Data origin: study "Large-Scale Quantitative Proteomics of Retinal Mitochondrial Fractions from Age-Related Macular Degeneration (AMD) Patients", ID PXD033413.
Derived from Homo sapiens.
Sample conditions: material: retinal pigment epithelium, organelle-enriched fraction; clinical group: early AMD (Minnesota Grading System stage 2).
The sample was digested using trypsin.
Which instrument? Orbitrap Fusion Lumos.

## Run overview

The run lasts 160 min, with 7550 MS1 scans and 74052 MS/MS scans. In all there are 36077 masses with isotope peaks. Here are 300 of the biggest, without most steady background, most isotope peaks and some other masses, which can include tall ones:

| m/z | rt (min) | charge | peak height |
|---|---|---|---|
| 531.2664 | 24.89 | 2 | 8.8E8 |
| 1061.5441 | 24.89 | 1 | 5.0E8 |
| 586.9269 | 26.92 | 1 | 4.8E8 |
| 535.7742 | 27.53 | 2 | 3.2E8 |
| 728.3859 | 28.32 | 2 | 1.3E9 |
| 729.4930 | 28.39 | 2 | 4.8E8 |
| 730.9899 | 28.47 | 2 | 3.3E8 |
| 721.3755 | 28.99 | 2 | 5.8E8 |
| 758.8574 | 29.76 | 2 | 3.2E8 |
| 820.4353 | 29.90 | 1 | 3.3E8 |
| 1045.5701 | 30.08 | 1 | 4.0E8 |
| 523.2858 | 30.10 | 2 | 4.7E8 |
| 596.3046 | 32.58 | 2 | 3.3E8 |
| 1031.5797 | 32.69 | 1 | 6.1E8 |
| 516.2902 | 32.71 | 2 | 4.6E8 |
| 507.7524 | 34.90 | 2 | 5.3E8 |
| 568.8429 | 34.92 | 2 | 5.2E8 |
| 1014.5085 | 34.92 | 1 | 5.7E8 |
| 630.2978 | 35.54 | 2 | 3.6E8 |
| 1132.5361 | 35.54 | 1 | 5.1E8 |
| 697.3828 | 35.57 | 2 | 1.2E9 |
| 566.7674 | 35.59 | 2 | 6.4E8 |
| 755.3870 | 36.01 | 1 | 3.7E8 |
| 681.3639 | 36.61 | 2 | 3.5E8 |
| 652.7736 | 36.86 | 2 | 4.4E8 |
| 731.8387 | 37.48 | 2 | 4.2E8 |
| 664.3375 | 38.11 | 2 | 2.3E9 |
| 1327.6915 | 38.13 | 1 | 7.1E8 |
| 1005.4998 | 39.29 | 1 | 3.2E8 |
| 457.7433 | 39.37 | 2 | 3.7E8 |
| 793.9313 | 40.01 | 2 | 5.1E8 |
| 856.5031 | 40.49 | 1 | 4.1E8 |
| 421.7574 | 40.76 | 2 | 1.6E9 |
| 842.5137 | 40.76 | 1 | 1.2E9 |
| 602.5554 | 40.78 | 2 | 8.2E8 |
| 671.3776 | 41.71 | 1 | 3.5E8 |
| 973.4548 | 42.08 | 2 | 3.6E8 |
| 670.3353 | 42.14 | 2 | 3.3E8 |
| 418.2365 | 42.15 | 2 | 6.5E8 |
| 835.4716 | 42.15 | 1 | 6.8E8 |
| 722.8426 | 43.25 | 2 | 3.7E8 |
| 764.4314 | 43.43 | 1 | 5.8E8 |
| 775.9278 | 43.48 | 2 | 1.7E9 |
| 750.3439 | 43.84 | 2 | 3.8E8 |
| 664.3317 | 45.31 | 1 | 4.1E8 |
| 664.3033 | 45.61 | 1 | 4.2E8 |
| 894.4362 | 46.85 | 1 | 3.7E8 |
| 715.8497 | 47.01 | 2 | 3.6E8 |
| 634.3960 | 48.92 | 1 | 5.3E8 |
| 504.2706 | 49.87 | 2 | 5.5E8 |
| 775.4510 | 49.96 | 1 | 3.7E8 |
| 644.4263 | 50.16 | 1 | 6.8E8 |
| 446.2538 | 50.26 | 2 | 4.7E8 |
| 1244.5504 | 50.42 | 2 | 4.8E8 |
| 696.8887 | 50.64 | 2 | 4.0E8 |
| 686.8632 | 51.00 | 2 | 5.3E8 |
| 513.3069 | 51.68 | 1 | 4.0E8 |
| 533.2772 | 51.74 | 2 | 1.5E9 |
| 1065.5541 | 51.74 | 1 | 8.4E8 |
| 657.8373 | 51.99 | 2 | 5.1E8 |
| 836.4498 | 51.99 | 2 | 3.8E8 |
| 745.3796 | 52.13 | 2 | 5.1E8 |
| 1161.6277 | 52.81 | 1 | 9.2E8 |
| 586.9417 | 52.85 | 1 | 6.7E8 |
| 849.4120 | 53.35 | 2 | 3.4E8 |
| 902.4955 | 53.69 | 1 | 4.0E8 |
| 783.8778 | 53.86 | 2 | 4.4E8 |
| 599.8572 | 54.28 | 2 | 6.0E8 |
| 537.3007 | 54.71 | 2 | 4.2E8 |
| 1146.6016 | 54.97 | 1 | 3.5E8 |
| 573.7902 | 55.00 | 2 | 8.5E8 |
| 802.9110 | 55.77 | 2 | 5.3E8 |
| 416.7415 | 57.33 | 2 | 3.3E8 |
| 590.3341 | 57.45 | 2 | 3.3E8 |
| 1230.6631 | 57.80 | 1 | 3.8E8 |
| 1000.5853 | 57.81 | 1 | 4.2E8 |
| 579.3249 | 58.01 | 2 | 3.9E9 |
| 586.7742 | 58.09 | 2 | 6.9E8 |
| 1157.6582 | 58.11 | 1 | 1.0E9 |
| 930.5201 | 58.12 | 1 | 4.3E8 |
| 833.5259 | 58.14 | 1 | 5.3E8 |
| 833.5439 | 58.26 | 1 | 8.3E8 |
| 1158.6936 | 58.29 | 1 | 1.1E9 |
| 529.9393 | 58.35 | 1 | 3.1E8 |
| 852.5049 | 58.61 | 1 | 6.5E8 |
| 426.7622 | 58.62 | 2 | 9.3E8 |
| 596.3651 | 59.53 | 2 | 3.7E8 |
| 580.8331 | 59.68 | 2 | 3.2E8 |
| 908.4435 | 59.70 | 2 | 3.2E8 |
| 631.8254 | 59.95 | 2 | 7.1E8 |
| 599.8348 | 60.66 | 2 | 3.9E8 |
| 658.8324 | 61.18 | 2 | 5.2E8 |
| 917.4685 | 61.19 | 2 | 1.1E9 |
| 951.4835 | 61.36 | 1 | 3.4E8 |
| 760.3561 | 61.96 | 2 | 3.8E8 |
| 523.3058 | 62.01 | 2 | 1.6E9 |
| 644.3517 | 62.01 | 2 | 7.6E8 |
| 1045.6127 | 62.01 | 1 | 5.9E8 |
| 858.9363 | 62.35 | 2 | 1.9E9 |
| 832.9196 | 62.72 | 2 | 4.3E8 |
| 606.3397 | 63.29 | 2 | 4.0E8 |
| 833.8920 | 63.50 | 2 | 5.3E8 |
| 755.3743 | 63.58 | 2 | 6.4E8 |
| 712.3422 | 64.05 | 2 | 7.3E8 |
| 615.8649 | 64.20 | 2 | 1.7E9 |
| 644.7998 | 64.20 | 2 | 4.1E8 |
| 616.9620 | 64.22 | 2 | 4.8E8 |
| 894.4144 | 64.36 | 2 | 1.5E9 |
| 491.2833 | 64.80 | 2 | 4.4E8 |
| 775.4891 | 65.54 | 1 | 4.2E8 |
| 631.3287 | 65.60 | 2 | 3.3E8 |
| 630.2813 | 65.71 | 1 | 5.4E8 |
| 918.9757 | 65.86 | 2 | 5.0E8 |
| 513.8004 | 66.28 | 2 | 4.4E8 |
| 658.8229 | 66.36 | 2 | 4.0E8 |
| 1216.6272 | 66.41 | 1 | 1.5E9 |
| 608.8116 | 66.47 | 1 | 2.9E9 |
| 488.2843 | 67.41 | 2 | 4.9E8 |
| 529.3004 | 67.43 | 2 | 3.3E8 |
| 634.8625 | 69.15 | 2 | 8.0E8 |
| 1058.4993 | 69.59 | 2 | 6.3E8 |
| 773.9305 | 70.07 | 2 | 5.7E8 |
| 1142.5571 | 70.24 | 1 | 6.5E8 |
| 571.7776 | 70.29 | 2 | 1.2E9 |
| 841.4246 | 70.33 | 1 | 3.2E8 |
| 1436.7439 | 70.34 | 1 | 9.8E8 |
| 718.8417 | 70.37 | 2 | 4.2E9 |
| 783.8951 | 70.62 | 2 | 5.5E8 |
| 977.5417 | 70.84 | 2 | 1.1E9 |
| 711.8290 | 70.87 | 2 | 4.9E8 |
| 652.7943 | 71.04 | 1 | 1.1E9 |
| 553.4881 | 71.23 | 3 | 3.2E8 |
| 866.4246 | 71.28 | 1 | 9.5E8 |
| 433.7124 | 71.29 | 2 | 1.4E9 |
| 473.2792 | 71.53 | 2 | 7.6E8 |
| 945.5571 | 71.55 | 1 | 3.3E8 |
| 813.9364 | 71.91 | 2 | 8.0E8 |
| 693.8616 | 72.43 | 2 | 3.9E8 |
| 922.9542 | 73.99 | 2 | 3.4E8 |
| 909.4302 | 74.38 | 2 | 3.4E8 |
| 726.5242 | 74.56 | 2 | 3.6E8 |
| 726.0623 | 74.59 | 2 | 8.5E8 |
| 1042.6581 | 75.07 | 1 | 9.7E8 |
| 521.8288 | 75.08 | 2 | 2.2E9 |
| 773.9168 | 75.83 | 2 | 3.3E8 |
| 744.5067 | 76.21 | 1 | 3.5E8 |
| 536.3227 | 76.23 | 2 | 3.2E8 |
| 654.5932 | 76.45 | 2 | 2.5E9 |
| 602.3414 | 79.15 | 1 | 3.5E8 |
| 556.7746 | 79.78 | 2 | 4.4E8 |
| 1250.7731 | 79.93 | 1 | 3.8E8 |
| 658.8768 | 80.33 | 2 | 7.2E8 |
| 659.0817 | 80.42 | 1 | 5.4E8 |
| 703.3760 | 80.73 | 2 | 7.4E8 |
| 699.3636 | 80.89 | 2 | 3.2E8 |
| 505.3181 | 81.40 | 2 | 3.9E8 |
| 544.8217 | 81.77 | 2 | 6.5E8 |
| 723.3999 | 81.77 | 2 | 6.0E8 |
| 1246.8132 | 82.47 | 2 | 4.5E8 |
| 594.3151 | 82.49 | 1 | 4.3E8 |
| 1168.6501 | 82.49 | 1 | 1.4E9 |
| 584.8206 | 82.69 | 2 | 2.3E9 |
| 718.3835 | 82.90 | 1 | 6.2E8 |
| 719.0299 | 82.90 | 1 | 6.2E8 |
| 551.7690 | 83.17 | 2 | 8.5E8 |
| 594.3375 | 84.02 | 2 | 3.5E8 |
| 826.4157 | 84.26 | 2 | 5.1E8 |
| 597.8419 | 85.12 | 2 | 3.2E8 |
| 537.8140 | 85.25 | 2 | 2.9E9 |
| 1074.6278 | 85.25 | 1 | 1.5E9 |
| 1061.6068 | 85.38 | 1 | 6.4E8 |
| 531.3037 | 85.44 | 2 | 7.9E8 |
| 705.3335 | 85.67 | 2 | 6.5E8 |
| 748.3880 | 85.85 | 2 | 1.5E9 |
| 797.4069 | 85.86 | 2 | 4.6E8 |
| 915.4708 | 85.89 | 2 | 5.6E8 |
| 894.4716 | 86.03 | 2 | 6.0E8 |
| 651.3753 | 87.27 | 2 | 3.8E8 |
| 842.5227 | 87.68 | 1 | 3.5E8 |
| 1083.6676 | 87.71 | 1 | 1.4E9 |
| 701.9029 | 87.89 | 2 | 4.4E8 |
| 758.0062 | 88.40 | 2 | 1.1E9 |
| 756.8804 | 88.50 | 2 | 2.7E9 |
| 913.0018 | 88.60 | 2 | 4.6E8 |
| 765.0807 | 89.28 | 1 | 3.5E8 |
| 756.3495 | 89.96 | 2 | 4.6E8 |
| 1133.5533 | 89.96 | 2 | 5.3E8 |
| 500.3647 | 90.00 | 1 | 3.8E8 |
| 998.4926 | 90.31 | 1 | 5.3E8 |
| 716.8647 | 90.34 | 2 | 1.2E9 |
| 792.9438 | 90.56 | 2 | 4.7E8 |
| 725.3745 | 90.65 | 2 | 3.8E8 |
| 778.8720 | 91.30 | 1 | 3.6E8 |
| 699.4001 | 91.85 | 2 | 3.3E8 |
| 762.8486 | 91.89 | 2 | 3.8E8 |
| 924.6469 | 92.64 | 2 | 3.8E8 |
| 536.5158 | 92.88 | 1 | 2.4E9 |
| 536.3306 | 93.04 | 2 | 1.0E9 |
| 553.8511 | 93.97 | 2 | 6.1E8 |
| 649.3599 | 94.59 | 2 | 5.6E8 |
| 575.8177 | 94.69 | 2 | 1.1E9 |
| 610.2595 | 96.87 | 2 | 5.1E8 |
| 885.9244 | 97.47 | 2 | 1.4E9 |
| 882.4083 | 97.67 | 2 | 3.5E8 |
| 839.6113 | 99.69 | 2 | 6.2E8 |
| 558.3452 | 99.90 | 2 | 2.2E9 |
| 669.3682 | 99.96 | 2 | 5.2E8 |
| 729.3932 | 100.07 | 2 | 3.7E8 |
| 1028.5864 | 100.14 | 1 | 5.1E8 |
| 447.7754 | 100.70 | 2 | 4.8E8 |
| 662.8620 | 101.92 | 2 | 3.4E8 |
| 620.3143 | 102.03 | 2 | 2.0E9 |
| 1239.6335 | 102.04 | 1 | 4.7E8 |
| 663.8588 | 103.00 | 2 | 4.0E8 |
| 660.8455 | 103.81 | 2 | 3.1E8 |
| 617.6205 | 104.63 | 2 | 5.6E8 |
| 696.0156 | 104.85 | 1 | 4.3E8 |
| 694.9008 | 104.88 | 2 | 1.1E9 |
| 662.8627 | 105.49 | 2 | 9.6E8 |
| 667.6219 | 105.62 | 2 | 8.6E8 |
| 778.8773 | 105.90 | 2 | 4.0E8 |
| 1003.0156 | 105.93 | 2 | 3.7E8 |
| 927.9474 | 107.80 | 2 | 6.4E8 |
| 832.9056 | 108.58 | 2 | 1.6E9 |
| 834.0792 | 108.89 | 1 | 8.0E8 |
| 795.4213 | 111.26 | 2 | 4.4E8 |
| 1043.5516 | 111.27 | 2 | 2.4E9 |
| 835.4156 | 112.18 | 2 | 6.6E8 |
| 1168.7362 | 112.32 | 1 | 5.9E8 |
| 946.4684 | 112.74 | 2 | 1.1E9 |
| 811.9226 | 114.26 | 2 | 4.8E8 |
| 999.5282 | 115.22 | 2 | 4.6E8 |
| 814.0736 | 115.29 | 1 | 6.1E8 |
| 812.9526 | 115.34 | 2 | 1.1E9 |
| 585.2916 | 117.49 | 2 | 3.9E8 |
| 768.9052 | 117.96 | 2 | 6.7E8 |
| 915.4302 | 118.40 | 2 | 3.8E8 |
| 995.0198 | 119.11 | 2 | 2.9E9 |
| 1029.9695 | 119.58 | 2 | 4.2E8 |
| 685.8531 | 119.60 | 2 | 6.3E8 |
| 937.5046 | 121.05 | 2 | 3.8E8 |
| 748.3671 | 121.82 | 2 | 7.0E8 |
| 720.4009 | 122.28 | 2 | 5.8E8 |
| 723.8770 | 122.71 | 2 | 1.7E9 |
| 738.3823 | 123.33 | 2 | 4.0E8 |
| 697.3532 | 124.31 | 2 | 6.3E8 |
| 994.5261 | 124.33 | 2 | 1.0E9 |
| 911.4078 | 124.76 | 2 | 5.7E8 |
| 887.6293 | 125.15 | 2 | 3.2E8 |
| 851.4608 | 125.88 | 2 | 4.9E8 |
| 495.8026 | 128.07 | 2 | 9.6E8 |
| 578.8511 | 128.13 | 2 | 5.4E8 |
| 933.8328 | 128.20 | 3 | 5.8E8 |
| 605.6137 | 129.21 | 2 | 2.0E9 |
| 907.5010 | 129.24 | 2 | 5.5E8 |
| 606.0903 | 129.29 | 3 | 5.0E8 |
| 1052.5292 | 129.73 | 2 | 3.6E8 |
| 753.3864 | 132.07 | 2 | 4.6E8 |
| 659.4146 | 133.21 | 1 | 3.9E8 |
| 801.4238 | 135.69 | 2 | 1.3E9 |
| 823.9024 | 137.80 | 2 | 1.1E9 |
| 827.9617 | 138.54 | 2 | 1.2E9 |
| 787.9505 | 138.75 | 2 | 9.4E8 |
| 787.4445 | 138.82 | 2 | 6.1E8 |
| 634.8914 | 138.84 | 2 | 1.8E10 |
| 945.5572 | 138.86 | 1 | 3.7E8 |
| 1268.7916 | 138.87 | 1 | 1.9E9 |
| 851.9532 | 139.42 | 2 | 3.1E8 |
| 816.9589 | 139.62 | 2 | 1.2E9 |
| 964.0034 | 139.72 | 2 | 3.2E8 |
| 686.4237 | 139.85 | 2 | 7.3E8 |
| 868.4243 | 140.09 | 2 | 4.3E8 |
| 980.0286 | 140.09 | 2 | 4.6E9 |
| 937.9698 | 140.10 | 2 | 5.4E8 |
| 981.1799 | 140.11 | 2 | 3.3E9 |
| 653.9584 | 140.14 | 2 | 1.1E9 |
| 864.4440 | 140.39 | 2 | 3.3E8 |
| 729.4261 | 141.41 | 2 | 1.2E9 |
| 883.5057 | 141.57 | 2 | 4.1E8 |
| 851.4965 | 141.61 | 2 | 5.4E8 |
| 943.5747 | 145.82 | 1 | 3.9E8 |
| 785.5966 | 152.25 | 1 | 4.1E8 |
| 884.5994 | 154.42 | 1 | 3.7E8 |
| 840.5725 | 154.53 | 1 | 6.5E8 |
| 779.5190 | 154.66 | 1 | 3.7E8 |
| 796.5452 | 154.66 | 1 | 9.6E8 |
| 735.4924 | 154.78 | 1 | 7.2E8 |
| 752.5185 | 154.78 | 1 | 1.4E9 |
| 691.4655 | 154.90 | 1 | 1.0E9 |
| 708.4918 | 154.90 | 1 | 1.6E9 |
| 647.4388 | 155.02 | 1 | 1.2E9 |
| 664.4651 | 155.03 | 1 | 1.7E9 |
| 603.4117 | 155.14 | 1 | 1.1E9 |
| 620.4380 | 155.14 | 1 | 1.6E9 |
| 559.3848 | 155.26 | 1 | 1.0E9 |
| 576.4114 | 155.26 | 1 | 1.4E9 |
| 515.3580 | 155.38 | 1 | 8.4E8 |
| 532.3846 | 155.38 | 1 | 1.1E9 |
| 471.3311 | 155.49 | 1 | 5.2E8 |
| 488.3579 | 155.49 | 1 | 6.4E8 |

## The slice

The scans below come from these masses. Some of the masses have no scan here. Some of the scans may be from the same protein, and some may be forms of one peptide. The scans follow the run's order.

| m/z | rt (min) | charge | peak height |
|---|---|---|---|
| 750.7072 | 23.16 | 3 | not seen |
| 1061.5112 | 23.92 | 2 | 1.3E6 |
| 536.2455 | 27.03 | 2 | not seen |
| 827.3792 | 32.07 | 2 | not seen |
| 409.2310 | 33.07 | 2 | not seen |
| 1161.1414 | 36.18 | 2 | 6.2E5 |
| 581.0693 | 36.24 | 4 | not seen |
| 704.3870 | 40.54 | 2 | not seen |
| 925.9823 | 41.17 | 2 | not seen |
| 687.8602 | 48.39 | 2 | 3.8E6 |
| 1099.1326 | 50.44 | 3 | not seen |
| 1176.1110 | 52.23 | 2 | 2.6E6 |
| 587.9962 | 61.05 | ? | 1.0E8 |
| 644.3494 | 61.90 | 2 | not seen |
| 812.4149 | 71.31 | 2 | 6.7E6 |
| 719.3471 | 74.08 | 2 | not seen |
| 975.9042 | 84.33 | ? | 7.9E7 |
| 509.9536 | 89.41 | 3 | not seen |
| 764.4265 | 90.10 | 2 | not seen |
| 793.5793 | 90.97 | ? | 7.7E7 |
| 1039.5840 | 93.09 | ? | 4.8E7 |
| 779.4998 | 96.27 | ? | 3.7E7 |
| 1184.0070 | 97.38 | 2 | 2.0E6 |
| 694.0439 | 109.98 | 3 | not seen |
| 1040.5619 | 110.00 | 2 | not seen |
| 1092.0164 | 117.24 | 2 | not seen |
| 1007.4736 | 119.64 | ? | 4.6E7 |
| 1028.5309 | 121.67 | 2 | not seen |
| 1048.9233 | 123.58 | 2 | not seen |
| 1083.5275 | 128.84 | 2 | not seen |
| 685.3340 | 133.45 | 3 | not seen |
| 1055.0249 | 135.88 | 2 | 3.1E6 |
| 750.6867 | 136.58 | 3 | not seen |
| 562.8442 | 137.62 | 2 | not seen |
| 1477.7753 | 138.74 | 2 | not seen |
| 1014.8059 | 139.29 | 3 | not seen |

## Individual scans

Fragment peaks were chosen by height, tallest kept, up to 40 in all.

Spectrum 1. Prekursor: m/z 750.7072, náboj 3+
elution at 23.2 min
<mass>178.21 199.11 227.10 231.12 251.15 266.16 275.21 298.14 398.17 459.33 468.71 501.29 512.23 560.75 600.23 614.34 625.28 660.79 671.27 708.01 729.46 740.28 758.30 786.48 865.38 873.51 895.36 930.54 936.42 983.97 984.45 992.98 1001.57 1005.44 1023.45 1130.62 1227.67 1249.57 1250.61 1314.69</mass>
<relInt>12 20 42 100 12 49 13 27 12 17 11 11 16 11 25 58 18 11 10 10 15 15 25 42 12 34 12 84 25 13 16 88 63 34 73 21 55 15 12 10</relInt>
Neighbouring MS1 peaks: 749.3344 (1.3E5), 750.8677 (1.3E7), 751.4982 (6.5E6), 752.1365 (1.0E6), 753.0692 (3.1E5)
Matched peaks:
199.11	internal-PE-CO
227.10	internal-PE
266.16	b2
275.21	y2
298.14	internal-PEA
398.17	internal-PGGGE
459.33	y4
468.71	b10++
501.29	y12++
512.23	b11++
560.75	b12++
614.34	y14++
625.28	b13++
660.79	b14++
708.01	y24+++
729.46	y8
786.48	y9
865.38	b9
873.51	y10
930.54	y11
936.42	b10
983.97	y23-H2O++
992.98	y23++
1001.57	y12
1005.44	b11-H2O
1023.45	b11
1130.62	y13
1227.67	y14
1314.69	y15
Candidate peptides:
#1 KHPGGGESDASPEAGSGGGGVALKK - 99%
From: Large neutral amino acids transporter small subunit 2 (SLC7A8, Q9UHI5)

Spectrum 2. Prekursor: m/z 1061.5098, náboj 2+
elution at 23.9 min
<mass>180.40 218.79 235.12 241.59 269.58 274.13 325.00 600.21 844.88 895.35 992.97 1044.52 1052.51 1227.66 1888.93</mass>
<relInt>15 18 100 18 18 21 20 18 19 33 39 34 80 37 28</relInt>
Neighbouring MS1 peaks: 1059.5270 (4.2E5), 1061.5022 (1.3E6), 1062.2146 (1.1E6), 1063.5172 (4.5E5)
Against scan 1, the neutral mass is about 128.09 Da lighter. Recurring here: that scan's y14 and y23++. Moved by the same mass: scan 1's b11 to 895.35 (b10 here).
Matched peaks:
235.12	b2
274.13	b3-H2O
895.35	b10
992.97	y23++
1052.51	precursor-H2O++
1227.66	y14
Candidate peptides:
#1 HPGGGESDASPEAGSGGGGVALKK - 60%
#2 something unlisted - 40%
From: Large neutral amino acids transporter small subunit 2 (SLC7A8, Q9UHI5), if the peptide is right

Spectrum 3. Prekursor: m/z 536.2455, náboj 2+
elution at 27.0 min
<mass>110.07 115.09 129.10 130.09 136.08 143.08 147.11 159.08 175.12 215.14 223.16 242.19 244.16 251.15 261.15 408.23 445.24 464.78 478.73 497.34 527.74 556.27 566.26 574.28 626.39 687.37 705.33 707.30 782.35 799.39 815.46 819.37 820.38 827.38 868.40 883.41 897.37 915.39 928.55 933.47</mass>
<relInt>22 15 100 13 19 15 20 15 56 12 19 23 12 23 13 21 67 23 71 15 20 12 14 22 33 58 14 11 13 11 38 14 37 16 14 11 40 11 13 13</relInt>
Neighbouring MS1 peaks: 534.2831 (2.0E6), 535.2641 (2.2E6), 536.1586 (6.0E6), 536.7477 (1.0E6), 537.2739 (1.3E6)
Matched peaks:
136.08	imm(Y)
159.08	a2
175.12	y1
478.73	y7++
527.74	precursor-NH3++
566.26	y4
705.33	y5-NH3
782.35	b6
868.40	y6-NH3
897.37	b7
Candidate peptides:
#1 DAYREFDR - 98%
From: Rho GTPase-activating protein 1 (ARHGAP1, Q07960)

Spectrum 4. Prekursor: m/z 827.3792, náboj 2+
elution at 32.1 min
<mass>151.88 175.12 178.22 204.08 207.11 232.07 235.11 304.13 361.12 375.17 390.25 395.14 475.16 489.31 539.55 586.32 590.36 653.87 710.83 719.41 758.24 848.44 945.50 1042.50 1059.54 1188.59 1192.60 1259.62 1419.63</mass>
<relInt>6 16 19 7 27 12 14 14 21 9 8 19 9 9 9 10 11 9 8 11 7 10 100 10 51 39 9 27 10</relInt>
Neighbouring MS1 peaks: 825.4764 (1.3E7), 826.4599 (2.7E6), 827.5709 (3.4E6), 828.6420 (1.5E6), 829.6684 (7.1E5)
Matched peaks:
175.12	y1
204.08	internal-C[+57.0215]A-CO
207.11	a2
232.07	internal-C[+57.0215]A
235.11	b2
361.12	internal-C[+57.0215]AE
390.25	y3
395.14	b3
475.16	internal-C[+57.0215]AEN
489.31	y4
590.36	y5
719.41	y6
848.44	y7
945.50	y8
1042.50	y9-NH3
1059.54	y9
1188.59	y10
1259.62	y11
1419.63	y12
Candidate peptides:
#1 SFC[+57.0215]AENPEETVSKR - 99%
From: Arrestin-C (ARR3, P36575)

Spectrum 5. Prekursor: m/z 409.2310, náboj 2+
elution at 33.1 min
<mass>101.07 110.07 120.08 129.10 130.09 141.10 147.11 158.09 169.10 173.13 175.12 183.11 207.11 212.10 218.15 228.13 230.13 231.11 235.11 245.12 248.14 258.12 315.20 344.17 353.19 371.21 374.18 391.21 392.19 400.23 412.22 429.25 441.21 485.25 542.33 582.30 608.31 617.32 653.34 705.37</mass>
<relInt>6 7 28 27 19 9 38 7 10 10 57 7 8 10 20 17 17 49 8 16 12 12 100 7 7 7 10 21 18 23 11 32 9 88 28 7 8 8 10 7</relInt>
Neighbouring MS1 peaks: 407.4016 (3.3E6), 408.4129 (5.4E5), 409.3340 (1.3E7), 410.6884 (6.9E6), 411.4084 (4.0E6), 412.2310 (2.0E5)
Matched peaks:
101.07	a1
120.08	imm(F)
129.10	y1-H2O
130.09	y1-NH3
141.10	internal-PA-CO
147.11	y1
169.10	internal-PA
212.10	internal-NP
218.15	y2
228.13	internal-LN
248.14	a2
258.12	b2-H2O
315.20	y3
371.21	b3-H2O
400.23	precursor-H2O++
412.22	y4-NH3
429.25	y4
485.25	b4-H2O
542.33	y5
582.30	b5-H2O
653.34	b6-H2O
Candidate peptides:
#1 QFLNPAK - 99%
From: Bestrophin-1 (BEST1, O76090)

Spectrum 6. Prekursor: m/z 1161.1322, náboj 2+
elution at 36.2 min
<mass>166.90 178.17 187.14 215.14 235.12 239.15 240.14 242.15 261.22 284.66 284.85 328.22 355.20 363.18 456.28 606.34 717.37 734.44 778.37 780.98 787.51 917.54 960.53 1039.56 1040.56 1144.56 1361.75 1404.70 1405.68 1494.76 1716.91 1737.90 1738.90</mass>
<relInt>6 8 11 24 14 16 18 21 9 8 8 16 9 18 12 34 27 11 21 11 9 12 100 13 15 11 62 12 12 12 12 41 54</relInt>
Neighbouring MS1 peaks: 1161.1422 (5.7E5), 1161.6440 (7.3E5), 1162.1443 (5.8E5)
Matched peaks:
187.14	a2
215.14	b2
235.12	internal-PH
242.15	internal-LQ
328.22	b3
355.20	y3-NH3
363.18	internal-PHQ
456.28	b4
606.34	y5
717.37	internal-PEKPHQ
734.44	y6
917.54	b8
960.53	y8
1039.56	b18++
1361.75	b12
1404.70	y12
1737.90	y15
1738.90	y15 isotope
Candidate peptides:
#1 TLLQKPHVDITDPEKPHQPK - 90%
From: Isoform 2 of NADH dehydrogenase [ubiquinone] flavoprotein 3, mitochondrial (NDUFV3, P56181-2)

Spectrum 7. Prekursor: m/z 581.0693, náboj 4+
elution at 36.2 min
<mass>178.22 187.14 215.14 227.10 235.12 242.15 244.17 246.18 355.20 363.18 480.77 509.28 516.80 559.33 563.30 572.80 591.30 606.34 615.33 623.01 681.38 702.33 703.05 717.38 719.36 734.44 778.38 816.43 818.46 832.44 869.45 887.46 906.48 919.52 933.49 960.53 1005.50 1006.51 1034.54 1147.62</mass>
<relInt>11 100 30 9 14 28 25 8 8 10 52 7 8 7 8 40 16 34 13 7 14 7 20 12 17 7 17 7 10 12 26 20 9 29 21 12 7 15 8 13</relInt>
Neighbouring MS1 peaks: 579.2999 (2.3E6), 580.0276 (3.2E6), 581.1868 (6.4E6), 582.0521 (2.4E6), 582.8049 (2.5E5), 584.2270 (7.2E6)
The same neutral mass as scan 6, in a different charge state and at about the same time. The peaks in common include that scan's b2, y5, y6 and y8.
Matched peaks:
187.14	a2
215.14	b2
227.10	internal-PE
235.12	internal-PH
242.15	internal-LQ
244.17	y2
355.20	y3-NH3
363.18	internal-PHQ
480.77	y8++
509.28	y4
516.80	b9++
606.34	y5
681.38	b12++
703.05	y18+++
734.44	y6
869.45	y15++
933.49	y16++
960.53	y8
Candidate peptides:
#1 TLLQKPHVDITDPEKPHQPK - 90%
From: Isoform 2 of NADH dehydrogenase [ubiquinone] flavoprotein 3, mitochondrial (NDUFV3, P56181-2)

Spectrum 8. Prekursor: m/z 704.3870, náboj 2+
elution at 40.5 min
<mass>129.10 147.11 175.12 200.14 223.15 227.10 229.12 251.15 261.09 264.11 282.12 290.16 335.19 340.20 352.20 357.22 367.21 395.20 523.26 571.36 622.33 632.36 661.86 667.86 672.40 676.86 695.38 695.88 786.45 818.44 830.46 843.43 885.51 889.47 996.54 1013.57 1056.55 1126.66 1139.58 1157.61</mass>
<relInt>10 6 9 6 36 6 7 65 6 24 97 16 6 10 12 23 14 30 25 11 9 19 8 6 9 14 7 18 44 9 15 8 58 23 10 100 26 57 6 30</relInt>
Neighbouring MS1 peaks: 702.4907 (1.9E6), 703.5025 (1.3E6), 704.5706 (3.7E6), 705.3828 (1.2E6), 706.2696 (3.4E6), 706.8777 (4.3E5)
Matched peaks:
223.15	internal-HL-CO
251.15	internal-HL
264.11	b3-H2O
282.12	b3
340.20	y3-NH3
357.22	y3
367.21	a4
395.20	b4
523.26	b5
571.36	y5
622.33	b6
632.36	y11++
672.40	y6
695.38	precursor-H2O++
695.88	precursor-NH3++
786.45	y7
885.51	y8
996.54	y9-NH3
1013.57	y9
1126.66	y10
Candidate peptides:
#1 SGHLQVNTTLPAR[+14.0157] - 45%
#2 something unlisted - 55%
From: RPE-retinal G protein-coupled receptor (RGR, P47804), if the peptide is right

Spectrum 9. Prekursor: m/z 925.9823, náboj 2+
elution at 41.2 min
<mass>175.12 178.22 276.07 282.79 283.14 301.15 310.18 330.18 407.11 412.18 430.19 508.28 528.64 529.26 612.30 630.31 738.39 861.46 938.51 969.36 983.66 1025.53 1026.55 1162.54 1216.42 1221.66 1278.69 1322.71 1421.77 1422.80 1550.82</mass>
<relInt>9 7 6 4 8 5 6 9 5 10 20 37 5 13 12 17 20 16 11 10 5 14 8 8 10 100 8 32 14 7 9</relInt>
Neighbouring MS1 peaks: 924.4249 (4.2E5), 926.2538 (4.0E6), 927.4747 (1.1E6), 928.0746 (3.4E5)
Matched peaks:
175.12	y1
283.14	b3-H2O
301.15	b3
412.18	b4-H2O
430.19	b4
529.26	b5
612.30	b6-H2O
630.31	b6
738.39	y6
938.51	y8
1221.66	y11
1322.71	y12
1421.77	y13
1550.82	y14
Candidate peptides:
#1 DGKEVTPVSSIPVETHR - 99%
From: Endoplasmic reticulum transmembrane helix translocase (ATP13A1, Q9HD20)

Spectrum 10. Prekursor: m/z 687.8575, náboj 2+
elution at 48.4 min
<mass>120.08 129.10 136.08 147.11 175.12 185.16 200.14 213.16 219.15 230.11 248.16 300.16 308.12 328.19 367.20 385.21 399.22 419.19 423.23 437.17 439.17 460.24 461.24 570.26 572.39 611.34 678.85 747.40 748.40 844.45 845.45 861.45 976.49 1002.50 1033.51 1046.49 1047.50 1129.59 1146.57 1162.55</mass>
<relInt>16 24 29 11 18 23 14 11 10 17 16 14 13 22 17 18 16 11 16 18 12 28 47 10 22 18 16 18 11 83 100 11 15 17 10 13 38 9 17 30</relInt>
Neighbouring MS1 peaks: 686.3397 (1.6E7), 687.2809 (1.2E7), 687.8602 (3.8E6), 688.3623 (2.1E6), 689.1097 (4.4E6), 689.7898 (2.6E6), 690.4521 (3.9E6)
Matched peaks:
175.12	y1
185.16	a2
213.16	b2
300.16	internal-LDA
328.19	b3
399.22	b4
423.23	y6++
611.34	y4
678.85	precursor-H2O++
748.40	y5
845.45	y6
976.49	y7
1162.55	y9
Candidate peptides:
#1 VLDAMPHHWIR - 99%
From: Diacylglycerol kinase epsilon (DGKE, P52429)
Further peaks fit a co-eluting peptide: VFDGIPPPYDKK/2 at m/z 688.37, with y1 147.11, b4 419.19, y6 747.40, y7 844.45, y10 1129.59

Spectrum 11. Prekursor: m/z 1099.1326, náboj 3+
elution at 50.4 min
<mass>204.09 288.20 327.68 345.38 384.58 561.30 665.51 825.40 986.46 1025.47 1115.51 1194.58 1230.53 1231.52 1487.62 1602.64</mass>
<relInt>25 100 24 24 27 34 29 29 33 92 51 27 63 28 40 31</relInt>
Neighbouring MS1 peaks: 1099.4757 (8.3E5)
Matched peaks:
288.20	y2
561.30	y5
825.40	b8
986.46	y10
1025.47	b10
1115.51	y11
1230.53	y12
1487.62	y14
1602.64	y15
Candidate peptides:
#1 TAMSTPHVAEPAENEQDEQDEN[-17.0265]GAEASADLR - 35%
#2 something unlisted - 65%
From: Moesin (MSN, P26038), if the peptide is right

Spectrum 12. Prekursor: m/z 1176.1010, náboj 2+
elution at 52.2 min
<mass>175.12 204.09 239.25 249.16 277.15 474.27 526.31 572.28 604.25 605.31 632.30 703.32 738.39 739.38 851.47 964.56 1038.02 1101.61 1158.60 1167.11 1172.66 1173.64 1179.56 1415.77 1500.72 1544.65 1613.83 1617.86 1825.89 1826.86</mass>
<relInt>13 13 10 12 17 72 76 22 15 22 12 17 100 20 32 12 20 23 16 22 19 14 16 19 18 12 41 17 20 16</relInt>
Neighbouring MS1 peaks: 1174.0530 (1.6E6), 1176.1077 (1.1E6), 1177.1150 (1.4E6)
Matched peaks:
175.12	y1
249.16	a2
277.15	b2
526.31	y4
738.39	y6
851.47	y7
964.56	y8
1038.02	y18++
1101.61	y9
1167.11	precursor-H2O++
1172.66	y10
1179.56	b10
1415.77	y12
1500.72	b13
1613.83	b14
1617.86	y14
1825.89	b16
Candidate peptides:
#1 LYISQESDKDAHLIPDHTIR - 99%
From: Phosphatidylinositol 4-kinase alpha (PI4KA, P42356)

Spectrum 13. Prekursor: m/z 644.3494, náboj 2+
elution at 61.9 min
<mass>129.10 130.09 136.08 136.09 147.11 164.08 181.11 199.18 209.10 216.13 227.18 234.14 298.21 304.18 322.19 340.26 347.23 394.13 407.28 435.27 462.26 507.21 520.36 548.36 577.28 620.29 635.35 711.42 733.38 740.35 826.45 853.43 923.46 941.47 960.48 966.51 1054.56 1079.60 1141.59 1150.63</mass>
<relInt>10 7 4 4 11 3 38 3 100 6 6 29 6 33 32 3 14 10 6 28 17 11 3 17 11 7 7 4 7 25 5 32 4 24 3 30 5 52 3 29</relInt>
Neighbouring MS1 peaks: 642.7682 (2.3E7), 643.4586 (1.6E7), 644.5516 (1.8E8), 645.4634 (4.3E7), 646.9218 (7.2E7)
Matched peaks:
129.10	y1-H2O
130.09	y1-NH3
136.08	imm(Y)
147.11	y1
181.11	a2
199.18	internal-LI-CO
209.10	b2
216.13	y2-H2O
227.18	internal-LI
234.14	y2
298.21	internal-ALI
304.18	b3-H2O
322.19	b3
340.26	internal-LII
347.23	y3
394.13	internal-YDD
407.28	a4
435.27	b4
462.26	y4
507.21	internal-IYDD
520.36	a5
548.36	b5
577.28	y5
635.35	precursor-H2O++
711.42	b6
740.35	y6
826.45	b7
853.43	y7
923.46	b8-H2O
941.47	b8
966.51	y8
1054.56	b9
1079.60	y9
1141.59	b10
1150.63	y10
Candidate peptides:
#1 HALIIYDDLSK - 99%
From: ATP synthase F(1) complex subunit alpha, mitochondrial (ATP5F1A, P25705)

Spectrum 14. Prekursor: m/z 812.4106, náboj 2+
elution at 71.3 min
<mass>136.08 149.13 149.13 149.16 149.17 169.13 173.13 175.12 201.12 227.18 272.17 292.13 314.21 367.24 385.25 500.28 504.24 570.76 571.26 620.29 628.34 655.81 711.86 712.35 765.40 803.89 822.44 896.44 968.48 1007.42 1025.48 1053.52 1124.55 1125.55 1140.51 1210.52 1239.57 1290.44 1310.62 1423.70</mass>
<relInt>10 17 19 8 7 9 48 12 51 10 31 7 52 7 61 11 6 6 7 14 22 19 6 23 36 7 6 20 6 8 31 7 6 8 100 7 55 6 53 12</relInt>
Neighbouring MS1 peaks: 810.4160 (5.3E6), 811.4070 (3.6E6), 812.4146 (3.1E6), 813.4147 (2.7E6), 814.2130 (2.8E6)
Matched peaks:
173.13	a2
175.12	y1
201.12	b2
227.18	internal-LL
272.17	y2
314.21	b3
367.24	b4-H2O
500.28	y4
504.24	y8-H2O++
570.76	y9++
571.26	y9++ isotope
620.29	b11++
628.34	y5
655.81	y11++
712.35	y12++
765.40	y6
803.89	precursor-NH3++
896.44	y7
1025.48	y8
1124.55	b10
1125.55	b10 isotope
1140.51	y9
1239.57	b11
1310.62	y11
1423.70	y12
Candidate peptides:
#1 SLLAVDEMHQDLPR - 99%
From: Bestrophin-1 (BEST1, O76090)

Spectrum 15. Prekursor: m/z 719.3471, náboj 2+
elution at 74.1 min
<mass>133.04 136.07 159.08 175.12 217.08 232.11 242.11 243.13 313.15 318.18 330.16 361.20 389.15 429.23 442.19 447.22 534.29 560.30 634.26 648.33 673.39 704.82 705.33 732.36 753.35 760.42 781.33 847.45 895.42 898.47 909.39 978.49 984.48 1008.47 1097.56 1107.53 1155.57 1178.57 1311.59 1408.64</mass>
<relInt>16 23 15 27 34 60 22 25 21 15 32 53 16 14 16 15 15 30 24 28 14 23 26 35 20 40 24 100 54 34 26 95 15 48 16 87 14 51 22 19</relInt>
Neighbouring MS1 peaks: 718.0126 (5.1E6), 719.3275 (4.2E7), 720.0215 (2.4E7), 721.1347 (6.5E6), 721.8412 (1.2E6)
Matched peaks:
159.08	b2
175.12	y1
242.11	b3-H2O
243.13	internal-LE
313.15	b4-H2O
318.18	y2
442.19	b5-H2O
447.22	y3
560.30	y4
673.39	y5
760.42	y6
847.45	y7
978.49	y8
1107.53	y9
1178.57	y10
Candidate peptides:
#1 TGTAEMSSILEE[+14.0157]R - 85%
#2 TGTAEMSSILE[+14.0157]ER - 5%
From: ATP synthase F(1) complex subunit alpha, mitochondrial (ATP5F1A, P25705)

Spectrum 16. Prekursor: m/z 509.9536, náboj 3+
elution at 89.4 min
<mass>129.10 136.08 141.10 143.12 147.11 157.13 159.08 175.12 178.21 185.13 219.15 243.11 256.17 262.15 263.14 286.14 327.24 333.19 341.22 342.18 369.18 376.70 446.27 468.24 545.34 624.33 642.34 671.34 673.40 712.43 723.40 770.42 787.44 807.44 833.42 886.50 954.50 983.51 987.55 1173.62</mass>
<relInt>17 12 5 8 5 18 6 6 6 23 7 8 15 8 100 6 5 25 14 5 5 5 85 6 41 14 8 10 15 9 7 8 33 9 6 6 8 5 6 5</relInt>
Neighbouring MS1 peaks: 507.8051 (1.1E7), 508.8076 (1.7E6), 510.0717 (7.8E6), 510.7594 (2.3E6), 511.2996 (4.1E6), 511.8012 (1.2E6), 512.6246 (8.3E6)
Matched peaks:
157.13	a2
159.08	internal-AS
175.12	y1
185.13	b2
243.11	internal-NQ
256.17	b3
262.15	y2
286.14	internal-AVD
333.19	y3
341.22	internal-QVL
342.18	internal-VNQ
446.27	y4
545.34	y5
624.33	b7-H2O
642.34	b7
673.40	y6
723.40	b8-H2O
770.42	y7-NH3
787.44	y7
886.50	y8
983.51	b10
987.55	y9
1173.62	y11
Candidate peptides:
#1 LAAVDATVNQVLASR - 99%
From: Protein disulfide-isomerase A6 (PDIA6, Q15084)

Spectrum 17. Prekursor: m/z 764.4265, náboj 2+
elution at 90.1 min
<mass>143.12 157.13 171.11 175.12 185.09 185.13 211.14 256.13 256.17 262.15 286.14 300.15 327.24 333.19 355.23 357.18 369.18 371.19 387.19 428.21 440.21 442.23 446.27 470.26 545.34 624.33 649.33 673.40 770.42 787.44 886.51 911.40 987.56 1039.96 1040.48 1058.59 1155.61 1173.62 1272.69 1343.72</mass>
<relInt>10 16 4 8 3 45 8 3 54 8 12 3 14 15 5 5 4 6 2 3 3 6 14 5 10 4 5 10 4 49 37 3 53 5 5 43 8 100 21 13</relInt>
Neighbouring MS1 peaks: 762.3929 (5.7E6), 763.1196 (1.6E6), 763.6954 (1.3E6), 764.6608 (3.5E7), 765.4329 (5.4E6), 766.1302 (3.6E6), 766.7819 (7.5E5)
The same neutral mass as scan 16, in a different charge state. The peaks in common include that scan's y3, y4, y5, y6, y7, y8, y9 and y11.
Matched peaks:
143.12	internal-AV-CO
157.13	a2
171.11	internal-AV
175.12	y1
185.13	b2
256.17	b3
262.15	y2
286.14	internal-AVD
327.24	a4
333.19	y3
355.23	b4
357.18	internal-AAVD
387.19	internal-VDAT
446.27	y4
470.26	b5
545.34	y5
624.33	b7-H2O
673.40	y6
770.42	y7-NH3
787.44	y7
886.51	y8
987.56	y9
1058.59	y10
1155.61	y11-H2O
1173.62	y11
1272.69	y12
1343.72	y13
Candidate peptides:
#1 LAAVDATVNQVLASR - 99%
From: Protein disulfide-isomerase A6 (PDIA6, Q15084)

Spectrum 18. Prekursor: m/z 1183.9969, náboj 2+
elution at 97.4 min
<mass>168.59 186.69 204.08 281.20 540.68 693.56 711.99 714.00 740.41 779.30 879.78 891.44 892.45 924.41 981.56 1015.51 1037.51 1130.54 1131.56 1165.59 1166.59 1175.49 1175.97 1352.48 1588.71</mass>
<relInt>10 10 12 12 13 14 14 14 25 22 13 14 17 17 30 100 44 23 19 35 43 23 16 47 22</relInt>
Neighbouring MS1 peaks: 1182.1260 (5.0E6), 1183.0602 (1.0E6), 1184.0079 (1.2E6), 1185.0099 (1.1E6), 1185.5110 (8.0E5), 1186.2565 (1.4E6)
Matched peaks:
779.30	b6
1015.51	y8
1130.54	y9
1175.49	precursor-NH3++
1352.48	b11
1588.71	y13
Candidate peptides:
#1 NRDYDDIDDDDPFNPQAWR - 60%
#2 something unlisted - 40%
From: Protein tweety homolog 2 (TTYH2, Q9BSA4), if the peptide is right

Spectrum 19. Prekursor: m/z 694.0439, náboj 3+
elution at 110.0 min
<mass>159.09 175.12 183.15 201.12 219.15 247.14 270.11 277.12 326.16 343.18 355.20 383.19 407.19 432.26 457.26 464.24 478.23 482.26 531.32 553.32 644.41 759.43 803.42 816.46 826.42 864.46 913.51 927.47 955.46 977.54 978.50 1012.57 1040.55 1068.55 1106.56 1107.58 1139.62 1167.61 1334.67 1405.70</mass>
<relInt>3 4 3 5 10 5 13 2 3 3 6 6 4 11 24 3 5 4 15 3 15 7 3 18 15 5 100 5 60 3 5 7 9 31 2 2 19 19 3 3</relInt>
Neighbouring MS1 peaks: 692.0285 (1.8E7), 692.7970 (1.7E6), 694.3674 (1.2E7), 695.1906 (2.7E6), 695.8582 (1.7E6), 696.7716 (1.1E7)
Matched peaks:
159.09	imm(W)
175.12	y1
201.12	internal-SI
270.11	internal-PGD
326.16	b2-NH3
343.18	b2
383.19	internal-PGDI
432.26	y4
457.26	y9++
478.23	b8++
482.26	internal-PGDIV
531.32	y5
553.32	b4
644.41	y6
759.43	y7
816.46	y8
826.42	b7
913.51	y9
927.47	a8
955.46	b8
1012.57	y10
1040.55	a9
1068.55	b9
1139.62	a10
1167.61	b10
Candidate peptides:
#1 WRPIASDEIVPGDIVSIGR - 99%
From: Endoplasmic reticulum transmembrane helix translocase (ATP13A1, Q9HD20)

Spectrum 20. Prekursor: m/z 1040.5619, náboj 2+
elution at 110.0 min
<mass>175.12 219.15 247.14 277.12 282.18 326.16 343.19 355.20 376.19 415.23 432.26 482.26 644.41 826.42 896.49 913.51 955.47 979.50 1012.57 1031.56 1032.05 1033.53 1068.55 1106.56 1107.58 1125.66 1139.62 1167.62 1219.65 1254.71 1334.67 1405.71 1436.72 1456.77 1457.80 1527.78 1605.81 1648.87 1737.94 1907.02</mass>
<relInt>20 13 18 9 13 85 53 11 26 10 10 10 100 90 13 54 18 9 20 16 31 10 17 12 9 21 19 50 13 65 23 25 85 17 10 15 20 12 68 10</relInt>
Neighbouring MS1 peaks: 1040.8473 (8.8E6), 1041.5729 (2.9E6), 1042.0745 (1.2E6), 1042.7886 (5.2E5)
The same neutral mass as scan 19, in a different charge state and at about the same time. The peaks in common include that scan's b8, b9, b10, y1, y4, y6, y9 and y10.
Matched peaks:
175.12	y1
282.18	internal-PIA
326.16	b2-NH3
343.19	b2
415.23	y4-NH3
432.26	y4
482.26	internal-PGDIV
644.41	y6
826.42	b7
896.49	y9-NH3
913.51	y9
955.47	b8
1012.57	y10
1031.56	precursor-H2O++
1032.05	precursor-NH3++
1068.55	b9
1125.66	y11
1139.62	a10
1167.62	b10
1254.71	y12
1436.72	b13
1456.77	y14
1648.87	b15
1737.94	y17
Candidate peptides:
#1 WRPIASDEIVPGDIVSIGR - 99%
From: Endoplasmic reticulum transmembrane helix translocase (ATP13A1, Q9HD20)

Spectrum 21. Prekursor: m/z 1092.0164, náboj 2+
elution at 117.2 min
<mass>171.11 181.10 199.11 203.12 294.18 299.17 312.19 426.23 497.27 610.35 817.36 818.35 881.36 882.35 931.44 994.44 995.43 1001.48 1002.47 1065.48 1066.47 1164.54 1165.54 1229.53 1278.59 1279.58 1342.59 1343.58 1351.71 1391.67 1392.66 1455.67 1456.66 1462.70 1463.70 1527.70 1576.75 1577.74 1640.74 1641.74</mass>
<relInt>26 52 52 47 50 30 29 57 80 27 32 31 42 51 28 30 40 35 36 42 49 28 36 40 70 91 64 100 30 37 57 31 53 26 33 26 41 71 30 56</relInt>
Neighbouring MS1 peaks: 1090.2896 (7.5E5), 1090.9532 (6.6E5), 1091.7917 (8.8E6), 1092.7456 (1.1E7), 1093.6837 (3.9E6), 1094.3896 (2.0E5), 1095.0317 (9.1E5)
Matched peaks:
203.12	a2
294.18	internal-PTI-H2O
299.17	internal-INA
312.19	internal-PTI
426.23	internal-PTIN
497.27	internal-PTINA
610.35	internal-PTINAI
818.35	y7-CH4SO
882.35	y7
931.44	y8-CH4SO
995.43	y8
1002.47	y9-CH4SO
1066.47	y9
1165.54	y10-CH4SO
1229.53	y10
1279.58	y11-CH4SO
1343.58	y11
1392.66	y12-CH4SO
1456.66	y12
1463.70	y13-CH4SO
1527.70	y13
1577.74	y14-CH4SO
1641.74	y14
Candidate peptides:
#1 MVPTINAINYALGN[+0.9840]EM[+15.9949]VC[+57.0215]R - 80%
#2 something unlisted - 20%
From: RPE-retinal G protein-coupled receptor (RGR, P47804), if the peptide is right

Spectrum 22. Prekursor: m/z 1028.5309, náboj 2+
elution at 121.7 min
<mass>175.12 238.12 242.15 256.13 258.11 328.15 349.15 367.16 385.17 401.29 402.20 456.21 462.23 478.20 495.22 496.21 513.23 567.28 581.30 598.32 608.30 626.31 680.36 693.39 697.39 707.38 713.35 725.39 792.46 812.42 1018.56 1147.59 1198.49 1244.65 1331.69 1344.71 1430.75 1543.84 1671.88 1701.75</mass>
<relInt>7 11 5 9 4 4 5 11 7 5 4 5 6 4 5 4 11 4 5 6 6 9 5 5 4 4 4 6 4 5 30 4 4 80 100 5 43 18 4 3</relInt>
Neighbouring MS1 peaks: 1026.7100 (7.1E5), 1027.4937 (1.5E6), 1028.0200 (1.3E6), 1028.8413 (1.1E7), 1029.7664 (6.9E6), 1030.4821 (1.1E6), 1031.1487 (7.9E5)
Matched peaks:
175.12	y1
238.12	b3-H2O
242.15	internal-QL
256.13	b3
258.11	internal-EQ
328.15	internal-PTE
367.16	b4-H2O
385.17	b4
401.29	y3
456.21	internal-PTEQ
495.22	b5-H2O
496.21	b5-NH3
513.23	b5
598.32	a6
608.30	b6-H2O
626.31	b6
693.39	y5
697.39	a7
707.38	b7-H2O
725.39	b7
792.46	y6
812.42	b8
1018.56	y8
1147.59	y9
1244.65	y10
1331.69	y11
1430.75	y12
1543.84	y13
1671.88	y14
Candidate peptides:
#1 GPTEQLVSPEPEVYEILR - 99%
From: Protein phosphatase 1B (PPM1B, O75688)

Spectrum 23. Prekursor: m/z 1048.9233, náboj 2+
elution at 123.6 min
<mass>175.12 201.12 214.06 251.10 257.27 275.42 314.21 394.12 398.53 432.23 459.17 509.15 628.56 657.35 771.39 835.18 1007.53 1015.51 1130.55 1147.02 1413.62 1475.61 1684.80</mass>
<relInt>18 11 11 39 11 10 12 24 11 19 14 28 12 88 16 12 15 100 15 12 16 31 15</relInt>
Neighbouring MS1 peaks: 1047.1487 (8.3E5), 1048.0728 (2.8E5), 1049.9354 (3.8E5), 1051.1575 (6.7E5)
Matched peaks:
175.12	y1
251.10	a2
394.12	b3
432.23	y3
459.17	internal-DDID
509.15	b4
657.35	y5
771.39	y6
1015.51	y8
1475.61	y12
Candidate peptides:
#1 DYDDIDDDDPFNPQAWR - 99%
From: Protein tweety homolog 2 (TTYH2, Q9BSA4)

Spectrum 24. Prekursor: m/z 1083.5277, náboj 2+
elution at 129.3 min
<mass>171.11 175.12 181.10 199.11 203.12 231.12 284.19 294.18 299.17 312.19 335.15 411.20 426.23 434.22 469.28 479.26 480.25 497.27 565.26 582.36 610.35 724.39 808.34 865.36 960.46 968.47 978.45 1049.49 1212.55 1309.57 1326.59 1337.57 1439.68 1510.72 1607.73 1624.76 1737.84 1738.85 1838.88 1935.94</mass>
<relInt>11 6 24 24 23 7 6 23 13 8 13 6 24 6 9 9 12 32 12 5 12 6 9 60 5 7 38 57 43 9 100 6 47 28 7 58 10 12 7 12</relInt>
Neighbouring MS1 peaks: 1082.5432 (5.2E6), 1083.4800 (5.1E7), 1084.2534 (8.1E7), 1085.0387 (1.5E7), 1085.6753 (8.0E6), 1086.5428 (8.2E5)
Matched peaks:
171.11	internal-LG
175.12	y1
181.10	internal-PT-H2O
199.11	internal-PT
203.12	a2
231.12	b2
294.18	internal-PTI-H2O
299.17	internal-INA
312.19	internal-PTI
335.15	y2
411.20	b4-H2O
426.23	internal-PTIN
434.22	y3
497.27	internal-PTINA
565.26	y4
610.35	internal-PTINAI
808.34	y6
865.36	y7
968.47	y17++
978.45	y8
1049.49	y9
1212.55	y10
1309.57	y11-NH3
1326.59	y11
1439.68	y12
1510.72	y13
1607.73	y14-NH3
1624.76	y14
1737.84	y15
1738.85	y15 isotope
1838.88	y16
1935.94	y17
Candidate peptides:
#1 MVPTINAINYALGNEMVC[+57.0215]R - 99%
From: RPE-retinal G protein-coupled receptor (RGR, P47804)

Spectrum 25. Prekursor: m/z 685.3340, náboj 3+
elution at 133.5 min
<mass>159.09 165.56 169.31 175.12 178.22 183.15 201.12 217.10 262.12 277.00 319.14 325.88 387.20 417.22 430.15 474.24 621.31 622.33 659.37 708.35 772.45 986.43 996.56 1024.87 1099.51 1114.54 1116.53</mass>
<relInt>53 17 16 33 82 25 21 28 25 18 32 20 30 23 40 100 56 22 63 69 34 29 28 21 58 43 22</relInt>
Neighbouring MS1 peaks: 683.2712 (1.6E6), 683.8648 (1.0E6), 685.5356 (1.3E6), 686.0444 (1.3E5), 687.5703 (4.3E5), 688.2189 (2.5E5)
Matched peaks:
175.12	y1
262.12	b2
319.14	b3
417.22	y5
474.24	y6
621.31	y7
708.35	y8
986.43	y10
1099.51	y11
Candidate peptides:
#1 FNGLLC[+57.0215]HILDYSFGGGAGR - 99%
From: Neurogenic locus notch homolog protein 1 (NOTCH1, P46531)

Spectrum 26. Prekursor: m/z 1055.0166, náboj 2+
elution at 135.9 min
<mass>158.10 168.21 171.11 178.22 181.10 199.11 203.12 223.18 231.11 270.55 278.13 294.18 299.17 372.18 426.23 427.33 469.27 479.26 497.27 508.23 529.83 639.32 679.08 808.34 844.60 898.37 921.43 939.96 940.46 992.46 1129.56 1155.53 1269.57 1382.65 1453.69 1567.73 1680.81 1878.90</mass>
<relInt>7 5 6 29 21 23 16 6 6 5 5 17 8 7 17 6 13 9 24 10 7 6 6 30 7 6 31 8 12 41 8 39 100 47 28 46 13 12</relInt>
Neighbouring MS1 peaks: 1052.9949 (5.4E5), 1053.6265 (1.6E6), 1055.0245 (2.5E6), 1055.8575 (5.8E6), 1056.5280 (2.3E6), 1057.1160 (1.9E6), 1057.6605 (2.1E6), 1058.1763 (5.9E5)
Relative to scan 24, the neutral mass is about 57.02 Da lighter. Recurring here: that scan's b2. Shifted by that mass: scan 24's y2 to 278.13, y4 to 508.23, y7 to 808.34, y8 to 921.43, y9 to 992.46.
Matched peaks:
171.11	internal-LG
181.10	internal-PT-H2O
199.11	internal-PT
203.12	a2
231.11	b2
278.13	y2
299.17	internal-INA
426.23	internal-PTIN
497.27	internal-PTINA
508.23	y4
639.32	b6-NH3
808.34	y7
921.43	y8
939.96	y17++
940.46	y17++ isotope
992.46	y9
1155.53	y10
1269.57	y11
1382.65	y12
1453.69	y13
1567.73	y14
1680.81	y15
1878.90	y17
Candidate peptides:
#1 MVPTINAINYALGNEMVCR - 99%
From: RPE-retinal G protein-coupled receptor (RGR, P47804)

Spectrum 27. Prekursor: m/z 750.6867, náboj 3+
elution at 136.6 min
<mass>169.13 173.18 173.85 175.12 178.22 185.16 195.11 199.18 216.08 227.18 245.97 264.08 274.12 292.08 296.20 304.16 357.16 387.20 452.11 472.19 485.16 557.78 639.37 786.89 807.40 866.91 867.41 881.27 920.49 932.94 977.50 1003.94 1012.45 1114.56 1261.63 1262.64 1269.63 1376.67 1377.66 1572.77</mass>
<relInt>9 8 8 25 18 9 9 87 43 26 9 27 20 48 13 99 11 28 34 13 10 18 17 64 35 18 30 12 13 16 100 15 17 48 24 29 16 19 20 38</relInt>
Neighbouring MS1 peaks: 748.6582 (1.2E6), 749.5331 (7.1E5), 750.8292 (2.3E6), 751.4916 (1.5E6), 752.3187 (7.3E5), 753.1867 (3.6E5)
Matched peaks:
175.12	y1
199.18	a2
227.18	b2
264.08	internal-C[+57.0215]M-CO
274.12	internal-LC[+57.0215]
292.08	internal-C[+57.0215]M
304.16	y2
357.16	internal-C[+57.0215]PV
387.20	b3
452.11	internal-C[+57.0215]MC[+57.0215]
472.19	internal-C[+57.0215]PVD
557.78	y9++
786.89	y13++
807.40	y6
866.91	y14++
867.41	y14++ isotope
920.49	y7
977.50	y8
1003.94	y16-NH3++
1012.45	y16++
1114.56	y9
1261.63	y10
1262.64	y10 isotope
1376.67	y11
1572.77	y13
Candidate peptides:
#1 LLC[+57.0215]MC[+57.0215]PVDFHGIFQLDER - 99%
From: Phosphatidylinositol 4-kinase alpha (PI4KA, P42356)

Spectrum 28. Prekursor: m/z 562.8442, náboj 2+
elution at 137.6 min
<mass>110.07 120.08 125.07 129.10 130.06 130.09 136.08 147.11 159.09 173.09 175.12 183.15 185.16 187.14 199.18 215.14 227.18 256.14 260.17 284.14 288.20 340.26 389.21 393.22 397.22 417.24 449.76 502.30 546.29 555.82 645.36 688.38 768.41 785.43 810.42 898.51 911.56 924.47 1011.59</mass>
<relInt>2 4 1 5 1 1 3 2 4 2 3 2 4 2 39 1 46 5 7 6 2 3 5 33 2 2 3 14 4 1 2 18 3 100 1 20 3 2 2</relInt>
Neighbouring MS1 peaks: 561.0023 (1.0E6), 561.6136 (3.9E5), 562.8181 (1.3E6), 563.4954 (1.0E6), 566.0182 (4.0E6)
Matched peaks:
159.09	imm(W)
175.12	y1
199.18	a2
227.18	b2
256.14	internal-PW-CO
284.14	internal-PW
340.26	b3
389.21	y3
393.22	y6++
397.22	internal-LPW
449.76	y7++
502.30	y4
688.38	y5
768.41	y6-NH3
785.43	y6
898.51	y7
1011.59	y8
Candidate peptides:
#1 LLLPWLE[+14.0157]AR - 45%
#2 LLLPWLEAR[+14.0157] - 30%
#3 something unlisted - 25%
From: Clathrin heavy chain 1 (CLTC, Q00610), if the peptide is right

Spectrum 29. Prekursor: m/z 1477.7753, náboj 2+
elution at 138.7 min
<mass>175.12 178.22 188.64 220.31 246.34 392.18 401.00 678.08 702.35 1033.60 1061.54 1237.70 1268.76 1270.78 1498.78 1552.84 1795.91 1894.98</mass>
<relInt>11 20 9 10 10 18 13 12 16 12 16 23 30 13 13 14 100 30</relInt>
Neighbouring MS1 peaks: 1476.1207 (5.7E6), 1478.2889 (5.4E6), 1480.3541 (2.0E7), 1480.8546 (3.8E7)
Matched peaks:
175.12	y1
392.18	b3
702.35	b6-H2O
1237.70	y11
1498.78	y14
1795.91	y17
1894.98	y18
Candidate peptides:
#1 DLYVQTLQVVPAESSSPQGPLTVLQER - 90%
From: Arrestin-C (ARR3, P36575)

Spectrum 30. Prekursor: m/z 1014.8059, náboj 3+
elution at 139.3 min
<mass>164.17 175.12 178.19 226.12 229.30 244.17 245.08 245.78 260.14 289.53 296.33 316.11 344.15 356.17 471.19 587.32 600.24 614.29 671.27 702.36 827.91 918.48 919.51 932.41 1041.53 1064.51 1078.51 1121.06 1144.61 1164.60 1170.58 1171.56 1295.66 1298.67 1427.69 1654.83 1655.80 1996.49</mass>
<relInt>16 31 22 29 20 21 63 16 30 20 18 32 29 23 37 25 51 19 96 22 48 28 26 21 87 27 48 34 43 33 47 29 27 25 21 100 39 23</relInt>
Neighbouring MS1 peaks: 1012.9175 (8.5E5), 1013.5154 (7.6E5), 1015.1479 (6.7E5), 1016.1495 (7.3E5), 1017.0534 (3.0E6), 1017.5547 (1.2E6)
Matched peaks:
175.12	y1
226.12	internal-PQ
245.08	internal-DE
260.14	internal-MK
316.11	internal-DEA
344.15	internal-VDE
356.17	b3
471.19	b4
587.32	y5
600.24	b5
671.27	b6
827.91	y14++
1041.53	y9
1064.51	y19++
1121.06	y20++
1170.58	y10
1298.67	y11
1654.83	y14
Candidate peptides:
#1 C[+39.9949]IVDEAMLTGESVPQMKEPIEDLSPDR - 40%
#2 something unlisted - 60%
From: Endoplasmic reticulum transmembrane helix translocase (ATP13A1, Q9HD20), if the peptide is right

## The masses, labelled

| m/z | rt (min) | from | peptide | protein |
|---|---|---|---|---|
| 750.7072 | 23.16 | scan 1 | KHPGGGESDASPEAGSGGGGVALKK | SLC7A8 |
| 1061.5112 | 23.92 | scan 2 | HPGGGESDASPEAGSGGGGVALKK (uncertain) | SLC7A8, if the peptide is right |
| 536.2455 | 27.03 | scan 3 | DAYREFDR | ARHGAP1 |
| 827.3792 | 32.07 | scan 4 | SFC[+57.0215]AENPEETVSKR | ARR3 |
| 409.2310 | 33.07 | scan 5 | QFLNPAK | BEST1 |
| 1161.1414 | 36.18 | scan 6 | TLLQKPHVDITDPEKPHQPK | NDUFV3 |
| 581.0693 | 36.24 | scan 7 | TLLQKPHVDITDPEKPHQPK | NDUFV3 |
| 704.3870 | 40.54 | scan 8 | SGHLQVNTTLPAR[+14.0157] (only a guess) | RGR, if the peptide is right |
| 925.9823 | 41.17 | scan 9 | DGKEVTPVSSIPVETHR | ATP13A1 |
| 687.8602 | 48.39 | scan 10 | VLDAMPHHWIR | DGKE |
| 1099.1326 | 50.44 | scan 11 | TAMSTPHVAEPAENEQDEQDEN[-17.0265]GAEASADLR (only a guess) | MSN, if the peptide is right |
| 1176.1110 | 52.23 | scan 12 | LYISQESDKDAHLIPDHTIR | PI4KA |
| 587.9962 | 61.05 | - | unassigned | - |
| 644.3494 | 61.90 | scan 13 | HALIIYDDLSK | ATP5F1A |
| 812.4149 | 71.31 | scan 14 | SLLAVDEMHQDLPR | BEST1 |
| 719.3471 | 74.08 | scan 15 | TGTAEMSSILEE[+14.0157]R (site uncertain) | ATP5F1A |
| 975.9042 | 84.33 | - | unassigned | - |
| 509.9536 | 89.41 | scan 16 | LAAVDATVNQVLASR | PDIA6 |
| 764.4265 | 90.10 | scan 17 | LAAVDATVNQVLASR | PDIA6 |
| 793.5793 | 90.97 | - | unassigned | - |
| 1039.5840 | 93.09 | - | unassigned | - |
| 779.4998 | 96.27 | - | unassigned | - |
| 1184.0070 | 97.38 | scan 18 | NRDYDDIDDDDPFNPQAWR (uncertain) | TTYH2, if the peptide is right |
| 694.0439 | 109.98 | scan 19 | WRPIASDEIVPGDIVSIGR | ATP13A1 |
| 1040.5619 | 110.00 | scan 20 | WRPIASDEIVPGDIVSIGR | ATP13A1 |
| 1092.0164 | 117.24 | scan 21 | MVPTINAINYALGN[+0.9840]EM[+15.9949]VC[+57.0215]R (uncertain) | RGR, if the peptide is right |
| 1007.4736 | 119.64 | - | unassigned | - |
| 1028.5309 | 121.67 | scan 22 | GPTEQLVSPEPEVYEILR | PPM1B |
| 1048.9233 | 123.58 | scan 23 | DYDDIDDDDPFNPQAWR | TTYH2 |
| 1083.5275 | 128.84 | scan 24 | MVPTINAINYALGNEMVC[+57.0215]R | RGR |
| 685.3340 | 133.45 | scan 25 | FNGLLC[+57.0215]HILDYSFGGGAGR | NOTCH1 |
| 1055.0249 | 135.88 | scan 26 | MVPTINAINYALGNEMVCR | RGR |
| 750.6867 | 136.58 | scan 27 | LLC[+57.0215]MC[+57.0215]PVDFHGIFQLDER | PI4KA |
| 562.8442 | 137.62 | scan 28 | LLLPWLE[+14.0157]AR (only a guess) | CLTC, if the peptide is right |
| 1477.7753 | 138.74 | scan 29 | DLYVQTLQVVPAESSSPQGPLTVLQER | ARR3 |
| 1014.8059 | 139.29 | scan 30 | C[+39.9949]IVDEAMLTGESVPQMKEPIEDLSPDR (only a guess) | ATP13A1, if the peptide is right |

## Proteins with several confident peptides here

- Scans 4 and 29: 2 peptides of Arrestin-C (ARR3, P36575). These scans cover residues 74-100 and 145-158 of its 388 residues.
- Scans 5 and 14: 2 peptides of Bestrophin-1 (BEST1, O76090). These scans cover residues 256-262 and 318-331 of its 585 residues.
- Scans 9, 19 and 20: 2 peptides of Endoplasmic reticulum transmembrane helix translocase (ATP13A1, Q9HD20). These scans cover residues 309-327 and 553-569 of its 1204 residues. Scan 30 may belong here too.
- Scans 12 and 27: 2 peptides of Phosphatidylinositol 4-kinase alpha (PI4KA, P42356). These scans cover residues 56-73 and 599-618 of its 2102 residues.
- Scans 13 and 15: 2 peptides of ATP synthase F(1) complex subunit alpha, mitochondrial (ATP5F1A, P25705). These scans cover residues 46-58 and 306-316 of its 553 residues.